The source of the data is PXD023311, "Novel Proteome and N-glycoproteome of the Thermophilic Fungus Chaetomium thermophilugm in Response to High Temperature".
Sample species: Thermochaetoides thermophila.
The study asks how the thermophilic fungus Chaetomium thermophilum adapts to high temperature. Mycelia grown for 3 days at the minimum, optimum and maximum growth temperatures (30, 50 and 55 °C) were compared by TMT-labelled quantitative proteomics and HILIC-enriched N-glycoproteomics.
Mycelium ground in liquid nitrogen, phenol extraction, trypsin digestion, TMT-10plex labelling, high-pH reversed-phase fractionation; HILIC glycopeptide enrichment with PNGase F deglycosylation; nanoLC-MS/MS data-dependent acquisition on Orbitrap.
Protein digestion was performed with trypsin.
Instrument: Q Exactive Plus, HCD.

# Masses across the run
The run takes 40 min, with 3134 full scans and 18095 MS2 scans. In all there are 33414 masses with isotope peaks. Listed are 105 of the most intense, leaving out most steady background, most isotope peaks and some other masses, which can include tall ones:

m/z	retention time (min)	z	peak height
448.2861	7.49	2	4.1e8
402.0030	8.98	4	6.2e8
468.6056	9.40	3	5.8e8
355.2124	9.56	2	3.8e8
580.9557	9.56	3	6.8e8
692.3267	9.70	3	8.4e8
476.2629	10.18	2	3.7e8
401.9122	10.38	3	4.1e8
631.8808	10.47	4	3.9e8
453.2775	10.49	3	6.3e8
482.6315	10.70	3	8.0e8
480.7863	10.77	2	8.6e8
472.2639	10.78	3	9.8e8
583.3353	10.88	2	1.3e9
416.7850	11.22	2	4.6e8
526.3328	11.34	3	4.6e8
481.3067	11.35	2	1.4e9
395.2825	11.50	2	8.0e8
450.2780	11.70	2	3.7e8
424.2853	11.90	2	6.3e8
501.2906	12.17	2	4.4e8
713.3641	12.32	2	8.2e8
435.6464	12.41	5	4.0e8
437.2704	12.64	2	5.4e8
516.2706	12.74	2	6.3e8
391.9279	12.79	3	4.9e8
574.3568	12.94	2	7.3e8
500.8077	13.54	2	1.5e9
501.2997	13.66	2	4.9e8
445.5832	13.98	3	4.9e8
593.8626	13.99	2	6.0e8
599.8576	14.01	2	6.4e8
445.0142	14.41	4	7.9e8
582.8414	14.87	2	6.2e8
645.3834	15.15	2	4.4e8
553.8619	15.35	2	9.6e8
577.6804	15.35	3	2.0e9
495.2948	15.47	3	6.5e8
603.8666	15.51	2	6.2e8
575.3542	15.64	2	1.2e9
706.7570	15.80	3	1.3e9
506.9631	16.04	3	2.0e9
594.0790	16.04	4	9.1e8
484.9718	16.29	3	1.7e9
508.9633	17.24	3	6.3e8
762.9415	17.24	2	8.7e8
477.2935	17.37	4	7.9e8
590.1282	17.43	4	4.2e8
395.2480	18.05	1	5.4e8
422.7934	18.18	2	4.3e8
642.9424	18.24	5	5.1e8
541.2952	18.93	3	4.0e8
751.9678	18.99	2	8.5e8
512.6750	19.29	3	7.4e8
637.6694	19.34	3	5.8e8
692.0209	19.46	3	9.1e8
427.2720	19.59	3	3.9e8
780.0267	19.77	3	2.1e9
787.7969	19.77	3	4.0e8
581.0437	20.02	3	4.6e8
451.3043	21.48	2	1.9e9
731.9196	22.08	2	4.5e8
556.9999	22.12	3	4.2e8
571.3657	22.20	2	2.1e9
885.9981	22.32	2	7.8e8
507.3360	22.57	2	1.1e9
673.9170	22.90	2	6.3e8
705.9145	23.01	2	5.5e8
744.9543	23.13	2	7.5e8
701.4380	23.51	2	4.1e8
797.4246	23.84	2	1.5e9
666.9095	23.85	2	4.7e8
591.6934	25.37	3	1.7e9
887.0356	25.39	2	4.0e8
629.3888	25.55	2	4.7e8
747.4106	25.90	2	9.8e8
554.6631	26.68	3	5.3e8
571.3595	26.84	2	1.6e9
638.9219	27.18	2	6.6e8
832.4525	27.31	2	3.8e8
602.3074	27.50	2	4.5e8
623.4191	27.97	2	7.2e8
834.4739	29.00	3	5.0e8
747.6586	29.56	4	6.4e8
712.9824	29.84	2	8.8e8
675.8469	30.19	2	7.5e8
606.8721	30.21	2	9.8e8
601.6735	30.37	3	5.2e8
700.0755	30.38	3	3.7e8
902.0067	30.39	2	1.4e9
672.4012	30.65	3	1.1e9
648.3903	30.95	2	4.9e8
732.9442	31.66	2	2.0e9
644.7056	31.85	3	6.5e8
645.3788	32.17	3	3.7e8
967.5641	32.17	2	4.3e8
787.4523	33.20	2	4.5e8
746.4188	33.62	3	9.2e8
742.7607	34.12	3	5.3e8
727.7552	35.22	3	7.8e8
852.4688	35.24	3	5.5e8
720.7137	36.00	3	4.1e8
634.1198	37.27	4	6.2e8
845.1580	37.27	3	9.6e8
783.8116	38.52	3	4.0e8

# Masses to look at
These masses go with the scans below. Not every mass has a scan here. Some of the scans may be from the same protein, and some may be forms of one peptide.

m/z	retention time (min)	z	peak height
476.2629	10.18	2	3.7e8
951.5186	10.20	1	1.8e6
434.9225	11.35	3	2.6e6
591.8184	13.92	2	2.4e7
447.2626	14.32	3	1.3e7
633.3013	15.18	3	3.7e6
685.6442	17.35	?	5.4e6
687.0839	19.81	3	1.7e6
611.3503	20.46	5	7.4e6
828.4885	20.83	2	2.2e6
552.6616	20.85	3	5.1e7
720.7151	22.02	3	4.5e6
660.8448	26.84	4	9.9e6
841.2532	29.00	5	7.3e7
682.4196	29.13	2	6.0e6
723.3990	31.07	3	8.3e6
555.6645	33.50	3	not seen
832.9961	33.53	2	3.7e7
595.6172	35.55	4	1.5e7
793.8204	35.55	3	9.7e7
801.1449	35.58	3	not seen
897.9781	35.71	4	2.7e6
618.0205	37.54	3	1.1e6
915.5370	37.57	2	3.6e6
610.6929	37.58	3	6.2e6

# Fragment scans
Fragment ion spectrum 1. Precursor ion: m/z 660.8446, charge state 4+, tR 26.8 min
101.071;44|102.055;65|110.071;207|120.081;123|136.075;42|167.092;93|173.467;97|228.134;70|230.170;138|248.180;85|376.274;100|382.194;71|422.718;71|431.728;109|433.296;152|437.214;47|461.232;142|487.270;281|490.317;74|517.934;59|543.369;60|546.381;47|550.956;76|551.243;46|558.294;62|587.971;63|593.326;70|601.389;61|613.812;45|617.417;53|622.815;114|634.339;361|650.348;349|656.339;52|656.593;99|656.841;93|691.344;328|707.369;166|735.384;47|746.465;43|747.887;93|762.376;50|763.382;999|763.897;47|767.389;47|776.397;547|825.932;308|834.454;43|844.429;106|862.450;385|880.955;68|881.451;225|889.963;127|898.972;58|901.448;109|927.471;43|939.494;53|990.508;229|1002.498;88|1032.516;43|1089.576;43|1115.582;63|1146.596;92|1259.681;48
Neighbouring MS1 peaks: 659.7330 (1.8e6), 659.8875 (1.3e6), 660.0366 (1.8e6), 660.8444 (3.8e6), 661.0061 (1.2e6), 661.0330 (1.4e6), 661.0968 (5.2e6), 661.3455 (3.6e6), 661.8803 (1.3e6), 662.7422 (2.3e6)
Annotation: 376.27 y1 +K(+229.16), 433.30 y2 +G, 593.33 y3 +C(+57.02), 650.35 y4 +G, 844.43 y5 +H(+57.02), 422.72 y5(2+), 901.45 y6 +G, 1002.50 y7 +T, 1115.58 y8 +L, 558.29 y8(2+), 622.82 y9(2+) +E, 691.34 y10(2+) +H, 461.23 y10(3+), 747.89 y11(2+) +L, 776.40 y12(2+) +G, 517.93 y12(3+), 825.93 y13(2+) +V, 550.96 y13(3+), 889.96 y14(2+) +Q, 939.49 y15(2+) +V, 487.27 b3 +(+229.16)-DAA, 634.34 b4 +F, 763.38 b5 +E, 862.45 b6 +V, 990.51 b7 +Q, 1089.58 b8 +V, 1146.60 b9 +G, 1259.68 b10 +L, 898.97 b15(2+), 613.81 y9-H2O(2+), 767.39 y12-H2O(2+), 880.96 y14-H2O(2+), 881.45 y14-NH3(2+), 735.38 a5, 834.45 a6, 656.34 p-H2O(4+), 656.59 p-NH3(4+), 228.13 VQ internal, 437.21 GLHE internal, 101.07 imm. Q, 102.06 imm. E, 110.07 imm. H, 120.08 imm. F, 230.17 tag ion, 656.84 p-NH3(4+)+i
Proposed sequence: (+229.16)-DAAFEVQVGLHELTGH(+57.02)GC(+57.02)GK(+229.16)
Assignment confidence: 0.70
Runners-up: -
Source protein: Dipeptidyl peptidase 3 (CTHT_0009590, G0S0D1, Chaetomium thermophilum), if the peptide is right

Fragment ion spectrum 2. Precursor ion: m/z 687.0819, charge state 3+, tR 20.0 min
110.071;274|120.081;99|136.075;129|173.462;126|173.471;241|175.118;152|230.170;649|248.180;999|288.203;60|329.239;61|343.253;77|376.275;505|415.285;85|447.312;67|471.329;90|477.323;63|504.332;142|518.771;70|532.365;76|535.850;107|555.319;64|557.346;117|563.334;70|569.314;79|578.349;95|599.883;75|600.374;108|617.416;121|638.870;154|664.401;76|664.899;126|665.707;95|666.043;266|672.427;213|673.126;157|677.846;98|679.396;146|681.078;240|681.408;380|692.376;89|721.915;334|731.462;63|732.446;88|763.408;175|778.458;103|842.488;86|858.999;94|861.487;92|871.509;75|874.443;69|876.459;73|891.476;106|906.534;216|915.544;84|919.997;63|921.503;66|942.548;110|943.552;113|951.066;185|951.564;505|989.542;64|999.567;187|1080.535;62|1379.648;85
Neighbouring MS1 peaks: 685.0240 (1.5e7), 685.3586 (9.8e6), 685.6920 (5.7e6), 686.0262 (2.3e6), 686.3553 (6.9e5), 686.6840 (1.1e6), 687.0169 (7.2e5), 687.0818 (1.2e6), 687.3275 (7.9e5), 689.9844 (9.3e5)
Annotation: 376.28 y1 +K(+229.16), 504.33 y2 +Q, 617.42 y3 +L, 732.45 y4 +N(+0.98), 861.49 y5 +E, 989.54 y6 +Q, 859.00 y10(2+), 343.25 b1 +(+229.16)-I, 471.33 b4(2+) +K(+229.16)QL, 535.85 b5(2+) +E, 599.88 b6(2+) +Q, 664.40 b7(2+) +E, 721.92 b8(2+) +N(+0.98), 778.46 b9(2+) +L, 842.49 b10(2+) +Q, 681.08 p-H2O(3+), 681.41 p-NH3(3+), 230.17 tag ion
Proposed sequence: (+229.16)-IK(+229.16)QLEQEN(+0.98)LQK(+229.16)
Assignment confidence: 0.95
Runners-up: -
Source protein: Putative tropomyosin protein (CTHT_0027890, G0S7E8, Chaetomium thermophilum)

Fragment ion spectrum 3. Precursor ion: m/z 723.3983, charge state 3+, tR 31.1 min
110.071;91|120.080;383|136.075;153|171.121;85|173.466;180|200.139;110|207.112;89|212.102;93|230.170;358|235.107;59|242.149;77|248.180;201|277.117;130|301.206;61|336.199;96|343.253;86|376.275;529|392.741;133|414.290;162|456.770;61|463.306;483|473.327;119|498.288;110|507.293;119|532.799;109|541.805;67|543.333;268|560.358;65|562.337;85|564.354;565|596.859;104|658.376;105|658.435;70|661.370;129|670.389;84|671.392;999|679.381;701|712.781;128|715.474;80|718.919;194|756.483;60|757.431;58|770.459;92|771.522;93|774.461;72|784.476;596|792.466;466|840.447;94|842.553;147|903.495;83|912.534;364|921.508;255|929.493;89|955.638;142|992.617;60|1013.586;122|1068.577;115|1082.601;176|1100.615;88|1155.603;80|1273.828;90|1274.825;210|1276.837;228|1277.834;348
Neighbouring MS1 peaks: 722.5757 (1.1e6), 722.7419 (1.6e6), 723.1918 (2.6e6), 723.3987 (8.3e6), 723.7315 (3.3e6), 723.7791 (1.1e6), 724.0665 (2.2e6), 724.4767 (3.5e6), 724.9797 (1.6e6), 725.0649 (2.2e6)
Annotation: 376.28 y1 +K(+229.16), 463.31 y2 +S, 564.35 y3 +T, 679.38 y4 +D, 792.47 y5 +L, 921.51 y6 +E, 1068.58 y7 +F, 1155.60 y8 +S, 301.21 b1 +(+229.16)-A, 414.29 b2 +L, 543.33 b3 +E, 671.39 b4 +Q, 784.48 b5 +L, 912.53 b6 +Q, 1013.59 b7 +T, 1100.62 b8 +S, 661.37 y4-H2O, 774.46 y5-H2O, 903.50 y6-H2O, 1082.60 b8-H2O, 756.48 a5, 207.11 SF-CO internal, 235.11 SF internal, 242.15 QL internal, 277.12 FE internal, 120.08 imm. F, 230.17 tag ion
Proposed sequence: (+229.16)-ALEQLQTSFELDTSK(+229.16)
Assignment confidence: 0.99
Runners-up: -
Source protein: GTPase-like protein (CTHT_0046920, G0S9R9, Chaetomium thermophilum)

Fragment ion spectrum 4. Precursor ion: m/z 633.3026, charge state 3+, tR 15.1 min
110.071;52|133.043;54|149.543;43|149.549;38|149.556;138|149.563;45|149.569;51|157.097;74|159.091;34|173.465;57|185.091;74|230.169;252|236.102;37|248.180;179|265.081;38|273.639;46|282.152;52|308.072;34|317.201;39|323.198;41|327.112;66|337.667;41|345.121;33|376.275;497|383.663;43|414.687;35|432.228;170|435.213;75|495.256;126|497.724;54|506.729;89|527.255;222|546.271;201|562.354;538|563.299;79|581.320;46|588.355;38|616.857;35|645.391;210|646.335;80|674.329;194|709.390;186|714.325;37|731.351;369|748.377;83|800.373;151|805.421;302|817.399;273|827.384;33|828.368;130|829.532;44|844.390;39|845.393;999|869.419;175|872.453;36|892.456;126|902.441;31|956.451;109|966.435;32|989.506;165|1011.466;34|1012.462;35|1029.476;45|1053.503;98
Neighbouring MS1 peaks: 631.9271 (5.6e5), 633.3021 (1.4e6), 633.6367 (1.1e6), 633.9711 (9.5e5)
Annotation: 376.28 y1 +K(+229.16), 562.35 y2 +W, 709.39 y3 +M(+15.99), 869.42 y4 +C(+57.02), 435.21 y4(2+), 956.45 y5 +S, 1053.50 y6 +P, 527.26 y6(2+), 317.20 b1 +(+229.16)-S, 432.23 b2 +D, 546.27 b3 +N, 674.33 b4 +Q, 731.35 b5 +G, 845.39 b6 +N, 1029.48 b8 +PS, 645.39 y3-CH4SO, 805.42 y4-CH4SO, 892.46 y5-CH4SO, 989.51 y6-CH4SO, 495.26 y6-CH4SO(2+), 714.33 b5-NH3, 827.38 b6-H2O, 828.37 b6-NH3, 1011.47 b8-H2O, 646.34 a4, 817.40 a6, 157.10 PS-CO internal, 185.09 PS internal, 308.07 C(+57.02)M(+15.99) internal, 327.11 PSC(+57.02)-H2O internal, 345.12 PSC(+57.02) internal, 133.04 imm. C(cam), 159.09 imm. W, 230.17 tag ion, 1012.46 b8-H2O+i
Proposed sequence: (+229.16)-SDNQGNPSC(+57.02)M(+15.99)WK(+229.16)
Assignment confidence: 0.99
Runners-up: -
Source protein: Extracellular membrane protein CFEM domain-containing protein (CTHT_0031250, G0S4J7, Chaetomium thermophilum)

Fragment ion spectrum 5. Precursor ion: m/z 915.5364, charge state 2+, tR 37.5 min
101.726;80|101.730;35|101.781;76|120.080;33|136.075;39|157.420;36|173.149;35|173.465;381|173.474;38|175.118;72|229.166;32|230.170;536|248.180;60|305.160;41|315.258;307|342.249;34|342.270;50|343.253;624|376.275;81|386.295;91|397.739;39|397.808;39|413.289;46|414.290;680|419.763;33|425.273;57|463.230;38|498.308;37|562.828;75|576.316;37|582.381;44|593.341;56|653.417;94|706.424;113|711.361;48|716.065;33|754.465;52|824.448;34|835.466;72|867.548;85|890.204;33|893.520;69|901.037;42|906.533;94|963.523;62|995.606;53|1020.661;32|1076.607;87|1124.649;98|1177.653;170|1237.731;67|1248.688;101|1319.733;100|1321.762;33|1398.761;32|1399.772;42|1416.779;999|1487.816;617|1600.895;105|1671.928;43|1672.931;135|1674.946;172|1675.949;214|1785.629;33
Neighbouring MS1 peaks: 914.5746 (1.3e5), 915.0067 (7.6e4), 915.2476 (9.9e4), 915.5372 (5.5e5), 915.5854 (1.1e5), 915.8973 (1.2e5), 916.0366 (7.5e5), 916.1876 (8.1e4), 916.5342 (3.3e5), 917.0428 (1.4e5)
Annotation: 175.12 y1 +R, 593.34 y5, 706.42 y6 +I, 835.47 y7 +E, 963.52 y8 +Q, 1076.61 y9 +L, 1177.65 y10 +T, 1248.69 y11 +A, 1319.73 y12 +A, 1416.78 y13 +P, 1487.82 y14 +A, 343.25 b1 +(+229.16)-I, 414.29 b2 +A, 582.38 b4 +PA, 653.42 b5 +A, 754.47 b6 +T, 867.55 b7 +L, 995.61 b8 +Q, 1124.65 b9 +E, 1237.73 b10 +I, 305.16 y2-NH3, 463.23 y4-NH3, 576.32 y5-NH3, 1398.76 y13-H2O, 315.26 a1, 386.30 a2, 906.53 p-H2O(2+), 120.08 imm. F, 230.17 tag ion, 1399.77 y13-H2O+i
Proposed sequence: (+229.16)-IAPAATLQEILSAFR
Assignment confidence: 0.99
Runners-up: -
Source protein: Sec39 domain-containing protein (CTHT_0065010, G0SG47, Chaetomium thermophilum)

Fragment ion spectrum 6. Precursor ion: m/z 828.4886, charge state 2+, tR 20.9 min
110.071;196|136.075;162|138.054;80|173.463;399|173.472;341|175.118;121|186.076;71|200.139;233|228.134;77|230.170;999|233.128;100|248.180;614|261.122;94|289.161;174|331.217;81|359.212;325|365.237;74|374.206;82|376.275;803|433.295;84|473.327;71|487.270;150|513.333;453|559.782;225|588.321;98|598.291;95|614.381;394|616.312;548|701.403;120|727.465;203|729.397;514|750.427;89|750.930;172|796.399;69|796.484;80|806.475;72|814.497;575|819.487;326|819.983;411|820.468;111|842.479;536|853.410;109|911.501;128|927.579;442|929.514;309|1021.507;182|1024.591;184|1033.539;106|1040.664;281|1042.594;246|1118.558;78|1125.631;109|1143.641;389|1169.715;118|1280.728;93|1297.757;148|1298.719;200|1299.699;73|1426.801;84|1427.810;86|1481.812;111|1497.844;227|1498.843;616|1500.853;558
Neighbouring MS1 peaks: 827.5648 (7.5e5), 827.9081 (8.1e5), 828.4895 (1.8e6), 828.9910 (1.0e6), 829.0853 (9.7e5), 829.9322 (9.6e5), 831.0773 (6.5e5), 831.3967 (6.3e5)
Annotation: 376.28 y1 +K(+229.16), 513.33 y2 +H, 614.38 y3 +T, 727.47 y4 +L, 814.50 y5 +S, 927.58 y6 +I, 1040.66 y7 +I, 1169.72 y8 +E, 1297.76 y9 +Q, 359.21 b1 +(+229.16)-E, 487.27 b2 +Q, 616.31 b3 +E, 729.40 b4 +I, 842.48 b5 +I, 929.51 b6 +S, 1042.59 b7 +L, 1143.64 b8 +T, 796.48 y5-H2O, 911.50 b6-H2O, 1024.59 b7-H2O, 1125.63 b8-H2O, 331.22 a1, 588.32 a3, 701.40 a4, 819.49 p-H2O(2+), 819.98 p-NH3(2+), 110.07 imm. H, 230.17 tag ion
Proposed sequence: (+229.16)-EQEIISLTHK(+229.16)
Assignment confidence: 0.99
Runners-up: -
Source protein: Putative tropomyosin protein (CTHT_0027890, G0S7E8, Chaetomium thermophilum)

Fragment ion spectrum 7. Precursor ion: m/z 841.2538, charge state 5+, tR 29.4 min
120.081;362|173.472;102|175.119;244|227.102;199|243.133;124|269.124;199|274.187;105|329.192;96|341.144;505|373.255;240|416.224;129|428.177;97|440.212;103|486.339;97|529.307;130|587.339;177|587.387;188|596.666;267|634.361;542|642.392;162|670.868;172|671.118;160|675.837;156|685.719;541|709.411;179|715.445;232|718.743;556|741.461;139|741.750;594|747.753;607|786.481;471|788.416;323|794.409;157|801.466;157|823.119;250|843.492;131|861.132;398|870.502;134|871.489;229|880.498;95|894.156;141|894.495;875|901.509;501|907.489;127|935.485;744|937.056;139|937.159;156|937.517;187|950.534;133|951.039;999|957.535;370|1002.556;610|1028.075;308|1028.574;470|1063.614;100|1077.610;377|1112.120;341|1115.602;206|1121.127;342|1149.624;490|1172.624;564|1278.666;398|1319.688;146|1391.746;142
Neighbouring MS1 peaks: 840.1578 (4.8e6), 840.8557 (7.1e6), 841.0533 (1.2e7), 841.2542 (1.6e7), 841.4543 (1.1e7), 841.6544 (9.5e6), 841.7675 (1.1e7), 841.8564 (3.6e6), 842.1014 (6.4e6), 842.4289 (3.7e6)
Annotation: no assignments
Proposed sequence: no peptide assigned
Seems to contain ions of: (+229.16)-M(+15.99)PISNFPGNFGSASEVIISGPR (3+, m/z 841.43): 175.12 y1, 329.19 y3, 416.22 y4, 529.31 y5, 587.34 b3, 642.39 y6, 741.46 y7, 788.42 b5, 870.50 y8, 935.49 b6, 957.54 y9, 1028.57 y10, 1115.60 y11, 1172.62 y12, 1319.69 y13

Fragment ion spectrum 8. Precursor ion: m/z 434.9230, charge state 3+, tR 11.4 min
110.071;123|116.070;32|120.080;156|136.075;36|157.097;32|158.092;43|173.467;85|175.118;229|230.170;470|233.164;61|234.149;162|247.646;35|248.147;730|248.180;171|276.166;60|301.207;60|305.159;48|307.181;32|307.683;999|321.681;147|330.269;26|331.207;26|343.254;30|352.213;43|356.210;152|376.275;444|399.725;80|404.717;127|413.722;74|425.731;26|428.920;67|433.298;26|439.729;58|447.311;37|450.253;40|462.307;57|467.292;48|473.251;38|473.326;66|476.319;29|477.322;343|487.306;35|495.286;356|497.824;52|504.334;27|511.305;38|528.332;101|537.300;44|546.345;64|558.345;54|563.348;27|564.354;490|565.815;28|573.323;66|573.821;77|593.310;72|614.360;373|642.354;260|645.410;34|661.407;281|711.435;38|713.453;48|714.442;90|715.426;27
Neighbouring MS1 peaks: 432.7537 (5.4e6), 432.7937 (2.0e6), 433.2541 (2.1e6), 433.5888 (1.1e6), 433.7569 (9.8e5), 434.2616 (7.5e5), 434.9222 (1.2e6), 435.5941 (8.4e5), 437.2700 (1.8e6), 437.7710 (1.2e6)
Annotation: no assignments
Proposed sequence: unidentified

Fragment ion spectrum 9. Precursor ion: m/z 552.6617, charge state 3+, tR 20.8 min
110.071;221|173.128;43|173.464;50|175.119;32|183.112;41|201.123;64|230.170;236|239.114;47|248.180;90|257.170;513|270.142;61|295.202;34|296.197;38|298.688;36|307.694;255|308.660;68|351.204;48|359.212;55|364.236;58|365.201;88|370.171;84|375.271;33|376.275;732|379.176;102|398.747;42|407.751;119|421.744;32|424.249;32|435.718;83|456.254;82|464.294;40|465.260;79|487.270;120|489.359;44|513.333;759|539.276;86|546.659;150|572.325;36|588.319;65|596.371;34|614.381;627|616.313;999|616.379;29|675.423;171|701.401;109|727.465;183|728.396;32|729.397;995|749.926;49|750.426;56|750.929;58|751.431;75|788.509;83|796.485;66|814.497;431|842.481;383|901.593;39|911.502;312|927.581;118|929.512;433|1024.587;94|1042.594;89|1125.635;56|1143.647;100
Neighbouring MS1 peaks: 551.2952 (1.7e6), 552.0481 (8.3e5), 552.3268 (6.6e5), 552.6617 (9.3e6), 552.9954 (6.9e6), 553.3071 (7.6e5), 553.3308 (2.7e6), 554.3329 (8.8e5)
The same neutral mass as scan 6, in a different charge state and at about the same time. Recurring here: scan 6's b7, b8, y1, y2, y3, y4, y5 and y6.
Annotation: 376.28 y1 +K(+229.16), 513.33 y2 +H, 257.17 y2(2+), 614.38 y3 +T, 307.69 y3(2+), 727.47 y4 +L, 364.24 y4(2+), 814.50 y5 +S, 407.75 y5(2+), 927.58 y6 +I, 464.29 y6(2+), 359.21 b1 +(+229.16)-E, 487.27 b2 +Q, 616.31 b3 +E, 729.40 b4 +I, 842.48 b5 +I, 929.51 b6 +S, 1042.59 b7 +L, 1143.65 b8 +T, 596.37 y3-H2O, 298.69 y3-H2O(2+), 796.49 y5-H2O, 398.75 y5-H2O(2+), 911.50 b6-H2O, 1024.59 b7-H2O, 1125.64 b8-H2O, 588.32 a3, 701.40 a4, 546.66 p-H2O(3+), 173.13 IS-CO internal, 183.11 IS-H2O internal, 201.12 IS internal, 239.11 TH internal, 110.07 imm. H, 230.17 tag ion
Proposed sequence: (+229.16)-EQEIISLTHK(+229.16)
Assignment confidence: 0.99
Runners-up: -
Source protein: Putative tropomyosin protein (CTHT_0027890, G0S7E8, Chaetomium thermophilum)

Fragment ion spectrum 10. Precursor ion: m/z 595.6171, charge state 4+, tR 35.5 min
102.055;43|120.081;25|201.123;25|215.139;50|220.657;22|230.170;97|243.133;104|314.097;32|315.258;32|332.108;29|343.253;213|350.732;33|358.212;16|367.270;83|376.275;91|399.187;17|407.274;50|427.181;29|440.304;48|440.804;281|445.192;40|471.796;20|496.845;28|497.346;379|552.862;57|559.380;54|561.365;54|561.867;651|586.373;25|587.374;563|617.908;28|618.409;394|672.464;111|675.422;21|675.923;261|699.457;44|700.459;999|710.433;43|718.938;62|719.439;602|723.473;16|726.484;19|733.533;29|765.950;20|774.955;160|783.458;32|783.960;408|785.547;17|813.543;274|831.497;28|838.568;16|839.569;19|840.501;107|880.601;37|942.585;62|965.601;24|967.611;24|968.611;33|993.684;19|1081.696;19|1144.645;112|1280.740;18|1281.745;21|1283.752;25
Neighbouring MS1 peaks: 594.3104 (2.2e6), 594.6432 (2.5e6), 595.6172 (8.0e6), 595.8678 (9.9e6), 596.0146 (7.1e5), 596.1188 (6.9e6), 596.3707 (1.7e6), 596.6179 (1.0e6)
Annotation: 376.28 y1 +K(+229.16), 733.53 y2 +K(+229.16), 367.27 y2(2+), 880.60 y3 +F, 440.80 y3(2+), 993.68 y4 +L, 497.35 y4(2+), 561.87 y5(2+) +E, 618.41 y6(2+) +I, 675.92 y7(2+) +D, 719.44 y8(2+) +S, 783.96 y9(2+) +E, 840.50 y10(2+) +L, 343.25 b1 +(+229.16)-L, 440.30 b2 +P, 587.37 b3 +F, 700.46 b4 +L, 813.54 b5 +L, 942.59 b6 +E, 1144.65 b8 +SD, 552.86 y5-H2O(2+), 710.43 y8-H2O(2+), 774.96 y9-H2O(2+), 831.50 y10-H2O(2+), 315.26 a1, 559.38 a3, 672.46 a4, 785.55 a5, 215.14 LE-CO internal, 243.13 LE internal, 314.10 ESD-H2O internal, 332.11 ESD internal, 358.21 PFL internal, 445.19 LESD internal, 102.06 imm. E, 120.08 imm. F, 230.17 tag ion
Proposed sequence: (+229.16)-LPFLLESDIELFK(+229.16)K(+229.16)
Assignment confidence: 0.99
Runners-up: -
Source protein: Dipeptidyl peptidase 3 (CTHT_0009590, G0S0D1, Chaetomium thermophilum)

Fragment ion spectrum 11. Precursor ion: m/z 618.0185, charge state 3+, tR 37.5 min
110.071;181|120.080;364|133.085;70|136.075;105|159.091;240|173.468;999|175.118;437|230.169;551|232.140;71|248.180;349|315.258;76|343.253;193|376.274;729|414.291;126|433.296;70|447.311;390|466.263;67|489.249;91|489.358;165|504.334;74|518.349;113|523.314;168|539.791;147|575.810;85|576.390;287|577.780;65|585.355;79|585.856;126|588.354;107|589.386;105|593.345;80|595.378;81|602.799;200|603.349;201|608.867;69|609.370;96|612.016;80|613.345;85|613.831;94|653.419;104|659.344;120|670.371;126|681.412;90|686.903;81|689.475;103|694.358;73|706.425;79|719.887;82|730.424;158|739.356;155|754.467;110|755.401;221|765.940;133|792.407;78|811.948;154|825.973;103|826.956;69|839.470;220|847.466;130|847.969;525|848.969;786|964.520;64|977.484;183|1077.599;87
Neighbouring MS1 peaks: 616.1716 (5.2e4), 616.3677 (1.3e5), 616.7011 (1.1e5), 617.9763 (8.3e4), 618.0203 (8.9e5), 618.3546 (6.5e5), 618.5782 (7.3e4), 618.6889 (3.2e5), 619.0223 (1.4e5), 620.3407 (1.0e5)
Compared with scan 5, the neutral mass is about 21.98 Da heavier. Recurring here: that scan's b1, b2, b5, b6, y1, y5 and y6.
Annotation: 175.12 y1 +R, 593.35 y5, 706.43 y6 +I, 719.89 y13(2+), 755.40 y14(2+) +A, 343.25 b1 +(+229.16)-I, 414.29 b2 +A, 653.42 b5 +PAA, 754.47 b6 +T, 315.26 a1, 612.02 p-H2O(3+), 120.08 imm. F, 230.17 tag ion
Proposed sequence: (+229.16)-IAPAATLQEILSAFR plus a sodium ion in place of a proton (+21.982 Da), site not determined
Assignment confidence: 0.90
Runners-up: -
Source protein: Sec39 domain-containing protein (CTHT_0065010, G0SG47, Chaetomium thermophilum)

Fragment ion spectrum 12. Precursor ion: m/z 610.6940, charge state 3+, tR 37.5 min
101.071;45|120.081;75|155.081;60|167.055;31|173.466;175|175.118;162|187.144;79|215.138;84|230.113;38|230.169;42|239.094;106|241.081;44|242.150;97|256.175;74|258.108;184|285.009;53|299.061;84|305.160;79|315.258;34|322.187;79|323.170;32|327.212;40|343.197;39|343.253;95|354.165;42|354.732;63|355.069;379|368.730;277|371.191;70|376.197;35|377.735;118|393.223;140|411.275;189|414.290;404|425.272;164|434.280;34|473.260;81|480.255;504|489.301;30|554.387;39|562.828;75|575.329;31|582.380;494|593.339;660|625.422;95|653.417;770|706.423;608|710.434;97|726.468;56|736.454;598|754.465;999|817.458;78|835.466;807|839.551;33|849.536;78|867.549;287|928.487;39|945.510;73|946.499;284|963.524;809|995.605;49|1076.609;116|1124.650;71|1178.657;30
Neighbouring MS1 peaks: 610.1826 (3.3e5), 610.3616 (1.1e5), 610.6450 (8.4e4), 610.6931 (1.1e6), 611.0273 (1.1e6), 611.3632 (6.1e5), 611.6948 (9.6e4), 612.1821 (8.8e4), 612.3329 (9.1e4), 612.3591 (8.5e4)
Same neutral mass as scan 5, in a different charge state and at about the same time. Shared peaks include that scan's b8, b9, y1, y5, y6, y7, y8 and y9.
Annotation: 175.12 y1 +R, 322.19 y2 +F, 393.22 y3 +A, 480.26 y4 +S, 593.34 y5 +L, 706.42 y6 +I, 835.47 y7 +E, 963.52 y8 +Q, 1076.61 y9 +L, 343.25 b1 +(+229.16)-I, 414.29 b2 +A, 582.38 b4 +PA, 653.42 b5 +A, 754.47 b6 +T, 867.55 b7 +L, 995.61 b8 +Q, 1124.65 b9 +E, 305.16 y2-NH3, 376.20 y3-NH3, 575.33 y5-H2O, 817.46 y7-H2O, 945.51 y8-H2O, 946.50 y8-NH3, 473.26 y8-H2O(2+), 736.45 b6-H2O, 849.54 b7-H2O, 315.26 a1, 554.39 a4, 625.42 a5, 726.47 a6, 839.55 a7, 187.14 TL-CO internal, 215.14 TL internal, 230.11 QE-CO internal, 242.15 LQ internal, 258.11 QE internal, 343.20 TLQ internal, 371.19 LQE internal, 101.07 imm. Q, 120.08 imm. F, 230.17 tag ion
Proposed sequence: (+229.16)-IAPAATLQEILSAFR
Assignment confidence: 0.99
Runners-up: -
Source protein: Sec39 domain-containing protein (CTHT_0065010, G0SG47, Chaetomium thermophilum)

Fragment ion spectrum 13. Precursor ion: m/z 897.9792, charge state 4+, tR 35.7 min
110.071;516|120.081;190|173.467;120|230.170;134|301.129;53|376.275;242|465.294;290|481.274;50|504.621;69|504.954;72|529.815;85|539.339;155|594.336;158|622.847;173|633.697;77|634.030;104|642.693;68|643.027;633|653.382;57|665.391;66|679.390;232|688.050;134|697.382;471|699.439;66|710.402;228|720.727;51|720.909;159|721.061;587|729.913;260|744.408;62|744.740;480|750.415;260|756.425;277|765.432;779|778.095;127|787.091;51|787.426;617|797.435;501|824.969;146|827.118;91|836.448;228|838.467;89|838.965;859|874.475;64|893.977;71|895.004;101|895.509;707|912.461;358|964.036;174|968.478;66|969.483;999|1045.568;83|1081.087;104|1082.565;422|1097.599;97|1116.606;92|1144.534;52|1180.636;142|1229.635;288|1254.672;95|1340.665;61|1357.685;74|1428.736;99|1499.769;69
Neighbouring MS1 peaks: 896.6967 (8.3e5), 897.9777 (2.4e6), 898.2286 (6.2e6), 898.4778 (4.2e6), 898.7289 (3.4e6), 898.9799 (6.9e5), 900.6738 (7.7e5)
Annotation: 376.28 y1 +K(+229.16), 539.34 y2 +Y, 653.38 y3 +N, 710.40 y4 +G, 797.44 y5 +S, 912.46 y6 +N(+0.98), 969.48 y7 +G, 1082.57 y8 +L, 1229.64 y9 +F, 1357.69 y10 +Q, 1428.74 y11 +A, 1499.77 y12 +A, 465.29 b5(2+), 529.82 b6(2+) +E, 594.34 b7(2+) +E, 622.85 b8(2+) +G, 679.39 b9(2+) +L, 729.91 b10(2+) +T, 765.43 b11(2+) +A, 838.97 b12(2+) +F, 895.51 b13(2+) +L, 964.04 b14(2+) +H, 643.03 b14(3+), 1045.57 b15(2+) +Y, 697.38 b15(3+), 1081.09 b16(2+) +A, 721.06 b16(3+), 1116.61 b17(2+) +A, 744.74 b17(3+), 1180.64 b18(2+) +Q, 787.43 b18(3+), 836.45 b19(3+) +F, 1340.67 y10-NH3, 720.91 b10-H2O(2+), 756.43 b11-H2O(2+), 301.13 HY internal, 110.07 imm. H, 120.08 imm. F, 230.17 tag ion
Proposed sequence: (+229.16)-K(+229.16)AGVDEEGLTAFLHYAAQFLGN(+0.98)SGNYK(+229.16)
Assignment confidence: 0.99
Runners-up: -
Source protein: Dipeptidyl peptidase 3 (CTHT_0009590, G0S0D1, Chaetomium thermophilum)

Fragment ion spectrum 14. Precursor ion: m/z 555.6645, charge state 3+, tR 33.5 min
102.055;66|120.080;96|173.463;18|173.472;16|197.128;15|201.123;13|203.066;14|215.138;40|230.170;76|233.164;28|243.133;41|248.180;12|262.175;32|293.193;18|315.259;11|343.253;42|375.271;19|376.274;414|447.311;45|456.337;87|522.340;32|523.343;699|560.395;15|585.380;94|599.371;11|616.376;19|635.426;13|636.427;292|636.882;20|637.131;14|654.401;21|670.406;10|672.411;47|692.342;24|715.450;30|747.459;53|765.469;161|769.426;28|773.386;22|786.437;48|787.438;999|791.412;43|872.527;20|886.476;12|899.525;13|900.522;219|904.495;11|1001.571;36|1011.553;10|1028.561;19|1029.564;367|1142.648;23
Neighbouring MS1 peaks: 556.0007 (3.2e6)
Annotation: 376.27 y1 +K(+229.16), 523.34 y2 +F, 262.18 y2(2+), 636.43 y3 +L, 765.47 y4 +E, 343.25 b1 +(+229.16)-L, 456.34 b2 +L, 585.38 b3 +E, 672.41 b4 +S, 787.44 b5 +D, 900.52 b6 +I, 1029.56 b7 +E, 1142.65 b8 +L, 747.46 y4-H2O, 654.40 b4-H2O, 769.43 b5-H2O, 1011.55 b7-H2O, 315.26 a1, 872.53 a6, 1001.57 a7, 203.07 SD internal, 215.14 LE-CO internal, 243.13 LE internal, 102.06 imm. E, 120.08 imm. F, 230.17 tag ion
Proposed sequence: (+229.16)-LLESDIELFK(+229.16)
Assignment confidence: 0.99
Runners-up: -
Source protein: Dipeptidyl peptidase 3 (CTHT_0009590, G0S0D1, Chaetomium thermophilum)

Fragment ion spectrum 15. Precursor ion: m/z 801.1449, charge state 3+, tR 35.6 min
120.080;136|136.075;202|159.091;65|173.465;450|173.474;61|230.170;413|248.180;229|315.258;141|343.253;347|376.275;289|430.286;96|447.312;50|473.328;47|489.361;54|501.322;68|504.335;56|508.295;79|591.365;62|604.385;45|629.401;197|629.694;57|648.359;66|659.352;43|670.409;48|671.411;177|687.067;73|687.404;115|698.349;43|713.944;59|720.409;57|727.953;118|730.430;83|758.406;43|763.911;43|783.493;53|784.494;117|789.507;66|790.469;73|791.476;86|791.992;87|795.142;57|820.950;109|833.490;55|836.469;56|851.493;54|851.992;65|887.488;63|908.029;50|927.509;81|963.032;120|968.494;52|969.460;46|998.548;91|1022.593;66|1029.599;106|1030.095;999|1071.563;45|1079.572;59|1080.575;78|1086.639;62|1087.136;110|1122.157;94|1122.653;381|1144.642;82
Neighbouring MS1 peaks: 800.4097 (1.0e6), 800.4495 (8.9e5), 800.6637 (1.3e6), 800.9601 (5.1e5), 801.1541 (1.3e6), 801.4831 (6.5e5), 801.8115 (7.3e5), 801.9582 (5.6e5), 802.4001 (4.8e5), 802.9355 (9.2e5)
Compared with scan 10, the neutral mass is about 21.97 Da heavier. The peaks in common include scan 10's b1, b8 and y1. Moved by the same mass, divided by the ion's charge: that scan's y6(2+) to 629.40, y8(2+) to 730.43, y10(2+) to 851.49.
Annotation: 376.28 y1 +K(+229.16), 629.40 y6(2+), 730.43 y8(2+) +SD, 851.49 y10(2+) +LE, 908.03 y11(2+) +L, 1030.10 y13(2+) +PF, 687.07 y13(3+), 343.25 b1 +(+229.16)-L, 1144.64 b8, 315.26 a1, 795.14 p-H2O(3+), 120.08 imm. F, 230.17 tag ion, 687.40 y13(3+)+i, 851.99 y10(2+)+i
Proposed sequence: (+229.16)-LPFLLESDIELFK(+229.16)K(+229.16), carrying a sodium ion in place of a proton (+21.982 Da) at an undetermined site
Assignment confidence: 0.90
Runners-up: -
Source protein: Dipeptidyl peptidase 3 (CTHT_0009590, G0S0D1, Chaetomium thermophilum)

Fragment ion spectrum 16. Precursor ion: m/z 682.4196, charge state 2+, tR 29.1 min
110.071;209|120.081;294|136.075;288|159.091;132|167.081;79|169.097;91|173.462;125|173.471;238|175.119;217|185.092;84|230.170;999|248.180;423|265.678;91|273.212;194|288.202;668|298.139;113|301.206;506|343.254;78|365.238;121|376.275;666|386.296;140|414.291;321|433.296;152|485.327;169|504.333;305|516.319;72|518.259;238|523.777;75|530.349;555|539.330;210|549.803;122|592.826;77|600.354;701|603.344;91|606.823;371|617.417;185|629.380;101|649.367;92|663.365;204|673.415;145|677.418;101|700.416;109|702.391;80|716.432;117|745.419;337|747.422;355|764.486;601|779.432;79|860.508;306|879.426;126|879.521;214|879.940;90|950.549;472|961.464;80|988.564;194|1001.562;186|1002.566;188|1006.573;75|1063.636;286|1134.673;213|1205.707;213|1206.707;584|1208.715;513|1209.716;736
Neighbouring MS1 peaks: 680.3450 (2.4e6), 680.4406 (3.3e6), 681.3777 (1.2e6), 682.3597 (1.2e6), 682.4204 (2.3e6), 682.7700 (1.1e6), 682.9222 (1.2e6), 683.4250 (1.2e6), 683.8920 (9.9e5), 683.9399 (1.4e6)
Annotation: 376.28 y1 +K(+229.16), 504.33 y2 +Q, 617.42 y3 +L, 764.49 y4 +F, 950.55 y6 +AN(+0.98), 1063.64 y7 +I, 301.21 b1 +(+229.16)-A, 414.29 b2 +I, 485.33 b3 +A, 600.35 b4 +N(+0.98), 747.42 b5 +F, 860.51 b6 +L, 988.56 b7 +Q, 273.21 a1, 386.30 a2, 673.42 p-H2O(2+), 120.08 imm. F, 230.17 tag ion
Proposed sequence: (+229.16)-AIAN(+0.98)FLQK(+229.16)
Assignment confidence: 0.99
Runners-up: -
Source protein: Dipeptidyl peptidase 3 (CTHT_0009590, G0S0D1, Chaetomium thermophilum)

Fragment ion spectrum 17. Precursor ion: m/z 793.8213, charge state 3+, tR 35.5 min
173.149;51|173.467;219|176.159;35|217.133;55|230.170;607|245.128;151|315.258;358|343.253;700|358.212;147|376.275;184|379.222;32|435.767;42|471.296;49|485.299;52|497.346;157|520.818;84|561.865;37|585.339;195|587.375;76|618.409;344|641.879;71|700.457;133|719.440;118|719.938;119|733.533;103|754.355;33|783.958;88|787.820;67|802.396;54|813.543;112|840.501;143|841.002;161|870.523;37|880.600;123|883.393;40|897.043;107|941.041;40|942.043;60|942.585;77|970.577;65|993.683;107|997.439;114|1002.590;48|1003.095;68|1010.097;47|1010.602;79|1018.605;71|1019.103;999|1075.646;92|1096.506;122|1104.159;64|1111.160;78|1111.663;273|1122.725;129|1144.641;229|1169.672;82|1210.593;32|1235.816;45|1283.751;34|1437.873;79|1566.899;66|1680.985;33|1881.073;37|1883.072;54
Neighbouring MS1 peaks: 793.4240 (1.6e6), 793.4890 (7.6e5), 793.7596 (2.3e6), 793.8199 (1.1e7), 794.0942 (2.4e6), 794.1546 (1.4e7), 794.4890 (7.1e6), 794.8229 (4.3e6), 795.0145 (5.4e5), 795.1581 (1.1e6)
The same neutral mass as scan 10, in a different charge state and at about the same time. Shared peaks include scan 10's y3, y4, y4(2+), y5(2+), y6(2+), y8(2+), y9(2+) and y10(2+).
Annotation: 376.28 y1 +K(+229.16), 733.53 y2 +K(+229.16), 880.60 y3 +F, 993.68 y4 +L, 497.35 y4(2+), 1122.73 y5 +E, 561.87 y5(2+), 1235.82 y6 +I, 618.41 y6(2+), 1437.87 y8 +SD, 719.44 y8(2+), 1566.90 y9 +E, 783.96 y9(2+), 840.50 y10(2+) +L, 897.04 y11(2+) +L, 970.58 y12(2+) +F, 1019.10 y13(2+) +P, 343.25 b1 +(+229.16)-L, 587.38 b3 +PF, 700.46 b4 +L, 813.54 b5 +L, 942.59 b6 +E, 1144.64 b8 +SD, 1002.59 b13(2+), 1010.10 y13-H2O(2+), 315.26 a1, 787.82 p-H2O(3+), 217.13 PF-CO internal, 245.13 PF internal, 358.21 PFL internal, 471.30 PFLL internal, 230.17 tag ion, 719.94 y8(2+)+i, 841.00 y10(2+)+i, 1003.10 b13(2+)+i, 1010.60 y13-H2O(2+)+i
Proposed sequence: (+229.16)-LPFLLESDIELFK(+229.16)K(+229.16)
Assignment confidence: 0.99
Runners-up: -
Source protein: Dipeptidyl peptidase 3 (CTHT_0009590, G0S0D1, Chaetomium thermophilum)

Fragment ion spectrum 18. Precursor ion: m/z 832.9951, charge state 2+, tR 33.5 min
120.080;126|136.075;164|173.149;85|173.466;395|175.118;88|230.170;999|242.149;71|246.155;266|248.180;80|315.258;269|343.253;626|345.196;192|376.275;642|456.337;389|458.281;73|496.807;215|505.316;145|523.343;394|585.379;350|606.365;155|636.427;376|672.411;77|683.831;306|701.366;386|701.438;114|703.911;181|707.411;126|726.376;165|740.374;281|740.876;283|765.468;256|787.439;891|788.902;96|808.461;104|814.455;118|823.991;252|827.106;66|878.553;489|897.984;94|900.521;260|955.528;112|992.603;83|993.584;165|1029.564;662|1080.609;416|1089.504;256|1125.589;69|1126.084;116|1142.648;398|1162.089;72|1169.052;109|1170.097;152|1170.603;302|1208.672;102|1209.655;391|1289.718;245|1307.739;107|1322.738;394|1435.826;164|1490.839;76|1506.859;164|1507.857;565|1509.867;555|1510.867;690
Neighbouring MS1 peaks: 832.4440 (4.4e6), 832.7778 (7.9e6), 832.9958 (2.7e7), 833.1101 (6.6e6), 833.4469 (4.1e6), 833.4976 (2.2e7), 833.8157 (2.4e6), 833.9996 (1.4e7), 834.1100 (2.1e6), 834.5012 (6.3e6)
Same neutral mass as scan 14, in a different charge state and at about the same time. The peaks in common include scan 14's b5, b6, b7, b8, y1, y2, y3 and y4.
Annotation: 376.28 y1 +K(+229.16), 523.34 y2 +F, 636.43 y3 +L, 765.47 y4 +E, 878.55 y5 +I, 993.58 y6 +D, 1080.61 y7 +S, 1209.66 y8 +E, 1322.74 y9 +L, 343.25 b1 +(+229.16)-L, 456.34 b2 +L, 585.38 b3 +E, 672.41 b4 +S, 787.44 b5 +D, 900.52 b6 +I, 1029.56 b7 +E, 1142.65 b8 +L, 1289.72 b9 +F, 315.26 a1, 823.99 p-H2O(2+), 120.08 imm. F, 230.17 tag ion
Proposed sequence: (+229.16)-LLESDIELFK(+229.16)
Assignment confidence: 0.99
Runners-up: -
Source protein: Dipeptidyl peptidase 3 (CTHT_0009590, G0S0D1, Chaetomium thermophilum)

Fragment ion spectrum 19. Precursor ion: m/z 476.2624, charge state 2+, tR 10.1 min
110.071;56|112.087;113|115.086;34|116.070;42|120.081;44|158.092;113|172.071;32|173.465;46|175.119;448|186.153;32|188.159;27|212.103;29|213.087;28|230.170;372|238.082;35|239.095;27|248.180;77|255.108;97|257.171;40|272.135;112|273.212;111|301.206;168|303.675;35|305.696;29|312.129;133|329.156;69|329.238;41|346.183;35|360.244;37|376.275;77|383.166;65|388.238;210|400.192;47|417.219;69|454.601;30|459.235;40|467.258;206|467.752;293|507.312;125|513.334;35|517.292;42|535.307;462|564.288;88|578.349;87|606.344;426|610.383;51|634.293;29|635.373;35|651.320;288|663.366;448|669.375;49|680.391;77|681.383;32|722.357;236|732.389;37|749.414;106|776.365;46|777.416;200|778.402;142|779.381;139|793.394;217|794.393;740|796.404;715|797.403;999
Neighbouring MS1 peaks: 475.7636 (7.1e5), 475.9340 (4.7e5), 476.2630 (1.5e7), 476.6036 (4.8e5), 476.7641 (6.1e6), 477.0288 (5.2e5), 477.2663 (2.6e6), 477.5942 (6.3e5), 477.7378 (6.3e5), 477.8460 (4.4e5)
Annotation: 175.12 y1 +R, 346.18 y3 +GN, 417.22 y4 +A, 564.29 y5 +F, 651.32 y6 +S, 301.21 b1 +(+229.16)-A, 388.24 b2 +S, 535.31 b3 +F, 606.34 b4 +A, 663.37 b5 +G, 158.09 y1-NH3, 272.14 y2-NH3, 329.16 y3-NH3, 400.19 y4-NH3, 634.29 y6-NH3, 517.29 b3-H2O, 273.21 a1, 360.24 a2, 507.31 a3, 578.35 a4, 635.37 a5, 467.26 p-H2O(2+), 467.75 p-NH3(2+), 172.07 GN internal, 112.09 imm. R-NH3, 120.08 imm. F, 230.17 tag ion
Proposed sequence: (+229.16)-ASFAGNR
Assignment confidence: 0.99
Runners-up: -
Source protein: Dipeptidyl peptidase 3 (CTHT_0009590, G0S0D1, Chaetomium thermophilum)

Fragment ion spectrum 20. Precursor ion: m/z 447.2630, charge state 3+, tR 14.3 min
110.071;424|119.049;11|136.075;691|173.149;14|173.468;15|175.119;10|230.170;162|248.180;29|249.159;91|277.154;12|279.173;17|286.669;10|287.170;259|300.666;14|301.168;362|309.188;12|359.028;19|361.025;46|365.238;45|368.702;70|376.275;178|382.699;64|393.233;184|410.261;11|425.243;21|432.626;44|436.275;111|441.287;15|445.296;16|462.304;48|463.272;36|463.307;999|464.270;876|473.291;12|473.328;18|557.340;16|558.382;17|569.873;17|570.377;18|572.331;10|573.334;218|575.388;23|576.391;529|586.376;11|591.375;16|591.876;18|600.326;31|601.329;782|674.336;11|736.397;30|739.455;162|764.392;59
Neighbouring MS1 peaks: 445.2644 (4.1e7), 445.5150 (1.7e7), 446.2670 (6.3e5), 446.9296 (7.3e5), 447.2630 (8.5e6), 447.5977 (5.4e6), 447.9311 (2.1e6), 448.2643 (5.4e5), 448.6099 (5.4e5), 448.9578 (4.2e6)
Annotation: 376.28 y1 +K(+229.16), 463.31 y2 +S, 576.39 y3 +I, 739.46 y4 +Y, 393.23 b1 +(+229.16)-Y, 464.27 b2 +A, 601.33 b3 +H, 301.17 b3(2+), 764.39 b4 +Y, 382.70 b4(2+), 445.30 y2-H2O, 558.38 y3-H2O, 365.24 a1, 436.28 a2, 573.33 a3, 736.40 a4, 249.16 YI-CO internal, 277.15 YI internal, 110.07 imm. H, 136.08 imm. Y, 230.17 tag ion
Proposed sequence: (+229.16)-YAHYISK(+229.16)
Assignment confidence: 0.99
Runners-up: -
Source protein: Dipeptidyl peptidase 3 (CTHT_0009590, G0S0D1, Chaetomium thermophilum)

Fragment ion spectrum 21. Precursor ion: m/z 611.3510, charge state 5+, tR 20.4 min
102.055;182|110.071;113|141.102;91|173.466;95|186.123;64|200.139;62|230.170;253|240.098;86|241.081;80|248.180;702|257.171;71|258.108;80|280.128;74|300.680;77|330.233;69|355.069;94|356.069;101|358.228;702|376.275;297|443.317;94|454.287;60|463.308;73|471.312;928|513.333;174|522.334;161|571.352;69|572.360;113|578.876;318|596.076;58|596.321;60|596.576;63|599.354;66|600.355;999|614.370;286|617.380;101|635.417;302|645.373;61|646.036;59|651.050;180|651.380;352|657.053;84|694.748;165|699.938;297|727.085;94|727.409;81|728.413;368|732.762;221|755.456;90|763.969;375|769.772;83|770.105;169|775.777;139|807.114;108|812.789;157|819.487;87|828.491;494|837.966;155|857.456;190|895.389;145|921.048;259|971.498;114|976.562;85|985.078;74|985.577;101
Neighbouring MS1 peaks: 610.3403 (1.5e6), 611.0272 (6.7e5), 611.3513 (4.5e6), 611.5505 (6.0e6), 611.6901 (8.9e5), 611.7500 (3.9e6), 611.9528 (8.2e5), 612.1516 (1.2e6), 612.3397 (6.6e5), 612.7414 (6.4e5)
Annotation: 376.28 y1 +K(+229.16), 513.33 y2 +H, 257.17 y2(2+), 921.05 y11(2+), 985.08 y12(2+) +Q, 657.05 y12(3+), 694.75 y13(3+) +L, 732.76 y14(3+) +N, 775.78 y15(3+) +E, 358.23 b1 +(+229.16)-Q, 471.31 b2 +L, 600.36 b3 +E, 728.41 b4 +Q, 857.46 b5 +E, 971.50 b6 +N, 976.56 y12-NH3(2+), 454.29 b2-NH3, 330.23 a1, 443.32 a2, 572.36 a3, 240.10 EQ-H2O internal, 258.11 EQ internal, 102.06 imm. E, 110.07 imm. H, 230.17 tag ion, 985.58 y12(2+)+i
Proposed sequence: (+229.16)-QLEQENLQK(+229.16)EQE(+57.02)IISLTHK(+229.16)
Assignment confidence: 0.35
Runners-up: (+229.16)-QLEQENLQK(+229.16)E(+57.02)QEIISLTHK(+229.16) (prob. 0.35)
Too few site-determining ions to place the modification firmly.
Source protein: Putative tropomyosin protein (CTHT_0027890, G0S7E8, Chaetomium thermophilum), if the peptide is right

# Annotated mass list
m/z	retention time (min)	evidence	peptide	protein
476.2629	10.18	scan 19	(+229.16)-ASFAGNR	Dipeptidyl peptidase 3 (G0S0D1)
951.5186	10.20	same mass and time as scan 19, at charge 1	(+229.16)-ASFAGNR	Dipeptidyl peptidase 3 (G0S0D1)
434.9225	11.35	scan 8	unlabelled	-
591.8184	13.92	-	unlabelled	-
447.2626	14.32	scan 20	(+229.16)-YAHYISK(+229.16)	Dipeptidyl peptidase 3 (G0S0D1)
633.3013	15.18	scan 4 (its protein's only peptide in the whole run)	(+229.16)-SDNQGNPSC(+57.02)M(+15.99)WK(+229.16)	Extracellular membrane protein CFEM domain-containing protein (G0S4J7) (rests on one peptide)
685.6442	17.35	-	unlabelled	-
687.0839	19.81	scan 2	(+229.16)-IK(+229.16)QLEQEN(+0.98)LQK(+229.16)	Putative tropomyosin protein (G0S7E8)
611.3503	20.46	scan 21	(+229.16)-QLEQENLQK(+229.16)EQE(+57.02)IISLTHK(+229.16) (only a guess)	Putative tropomyosin protein (G0S7E8), if the peptide is right
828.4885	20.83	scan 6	(+229.16)-EQEIISLTHK(+229.16)	Putative tropomyosin protein (G0S7E8)
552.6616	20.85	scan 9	(+229.16)-EQEIISLTHK(+229.16)	Putative tropomyosin protein (G0S7E8)
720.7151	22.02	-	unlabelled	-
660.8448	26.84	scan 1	(+229.16)-DAAFEVQVGLHELTGH(+57.02)GC(+57.02)GK(+229.16) (uncertain)	Dipeptidyl peptidase 3 (G0S0D1), if the peptide is right
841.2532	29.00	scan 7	unlabelled	-
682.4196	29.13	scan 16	(+229.16)-AIAN(+0.98)FLQK(+229.16)	Dipeptidyl peptidase 3 (G0S0D1)
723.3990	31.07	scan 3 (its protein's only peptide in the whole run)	(+229.16)-ALEQLQTSFELDTSK(+229.16)	GTPase-like protein (G0S9R9) (rests on one peptide)
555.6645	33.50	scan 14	(+229.16)-LLESDIELFK(+229.16)	Dipeptidyl peptidase 3 (G0S0D1)
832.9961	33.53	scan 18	(+229.16)-LLESDIELFK(+229.16)	Dipeptidyl peptidase 3 (G0S0D1)
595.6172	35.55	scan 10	(+229.16)-LPFLLESDIELFK(+229.16)K(+229.16)	Dipeptidyl peptidase 3 (G0S0D1)
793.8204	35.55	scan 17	(+229.16)-LPFLLESDIELFK(+229.16)K(+229.16)	Dipeptidyl peptidase 3 (G0S0D1)
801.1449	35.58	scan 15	(+229.16)-LPFLLESDIELFK(+229.16)K(+229.16) and a sodium ion in place of a proton (+21.982 Da), position not fixed by the fragments	Dipeptidyl peptidase 3 (G0S0D1)
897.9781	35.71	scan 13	(+229.16)-K(+229.16)AGVDEEGLTAFLHYAAQFLGN(+0.98)SGNYK(+229.16)	Dipeptidyl peptidase 3 (G0S0D1)
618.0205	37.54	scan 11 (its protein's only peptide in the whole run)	(+229.16)-IAPAATLQEILSAFR with a sodium ion in place of a proton (+21.982 Da); the site is not settled	Sec39 domain-containing protein (G0SG47) (rests on one peptide)
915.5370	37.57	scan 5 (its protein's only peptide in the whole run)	(+229.16)-IAPAATLQEILSAFR	Sec39 domain-containing protein (G0SG47) (rests on one peptide)
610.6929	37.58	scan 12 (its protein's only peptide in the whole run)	(+229.16)-IAPAATLQEILSAFR	Sec39 domain-containing protein (G0SG47) (rests on one peptide)

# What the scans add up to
- Scans 2, 6 and 9: 2 peptides of Putative tropomyosin protein (CTHT_0027890, G0S7E8, Chaetomium thermophilum). These scans cover residues 29-49 of its 161 residues. Scan 21 may belong here too.
- Scans 10, 13, 14, 15, 16, 17, 18, 19 and 20: 6 peptides of Dipeptidyl peptidase 3 (CTHT_0009590, G0S0D1, Chaetomium thermophilum). These scans cover residues 36-49, 83-109, 421-434 and 619-626 of its 717 residues. Scan 1 may belong here too.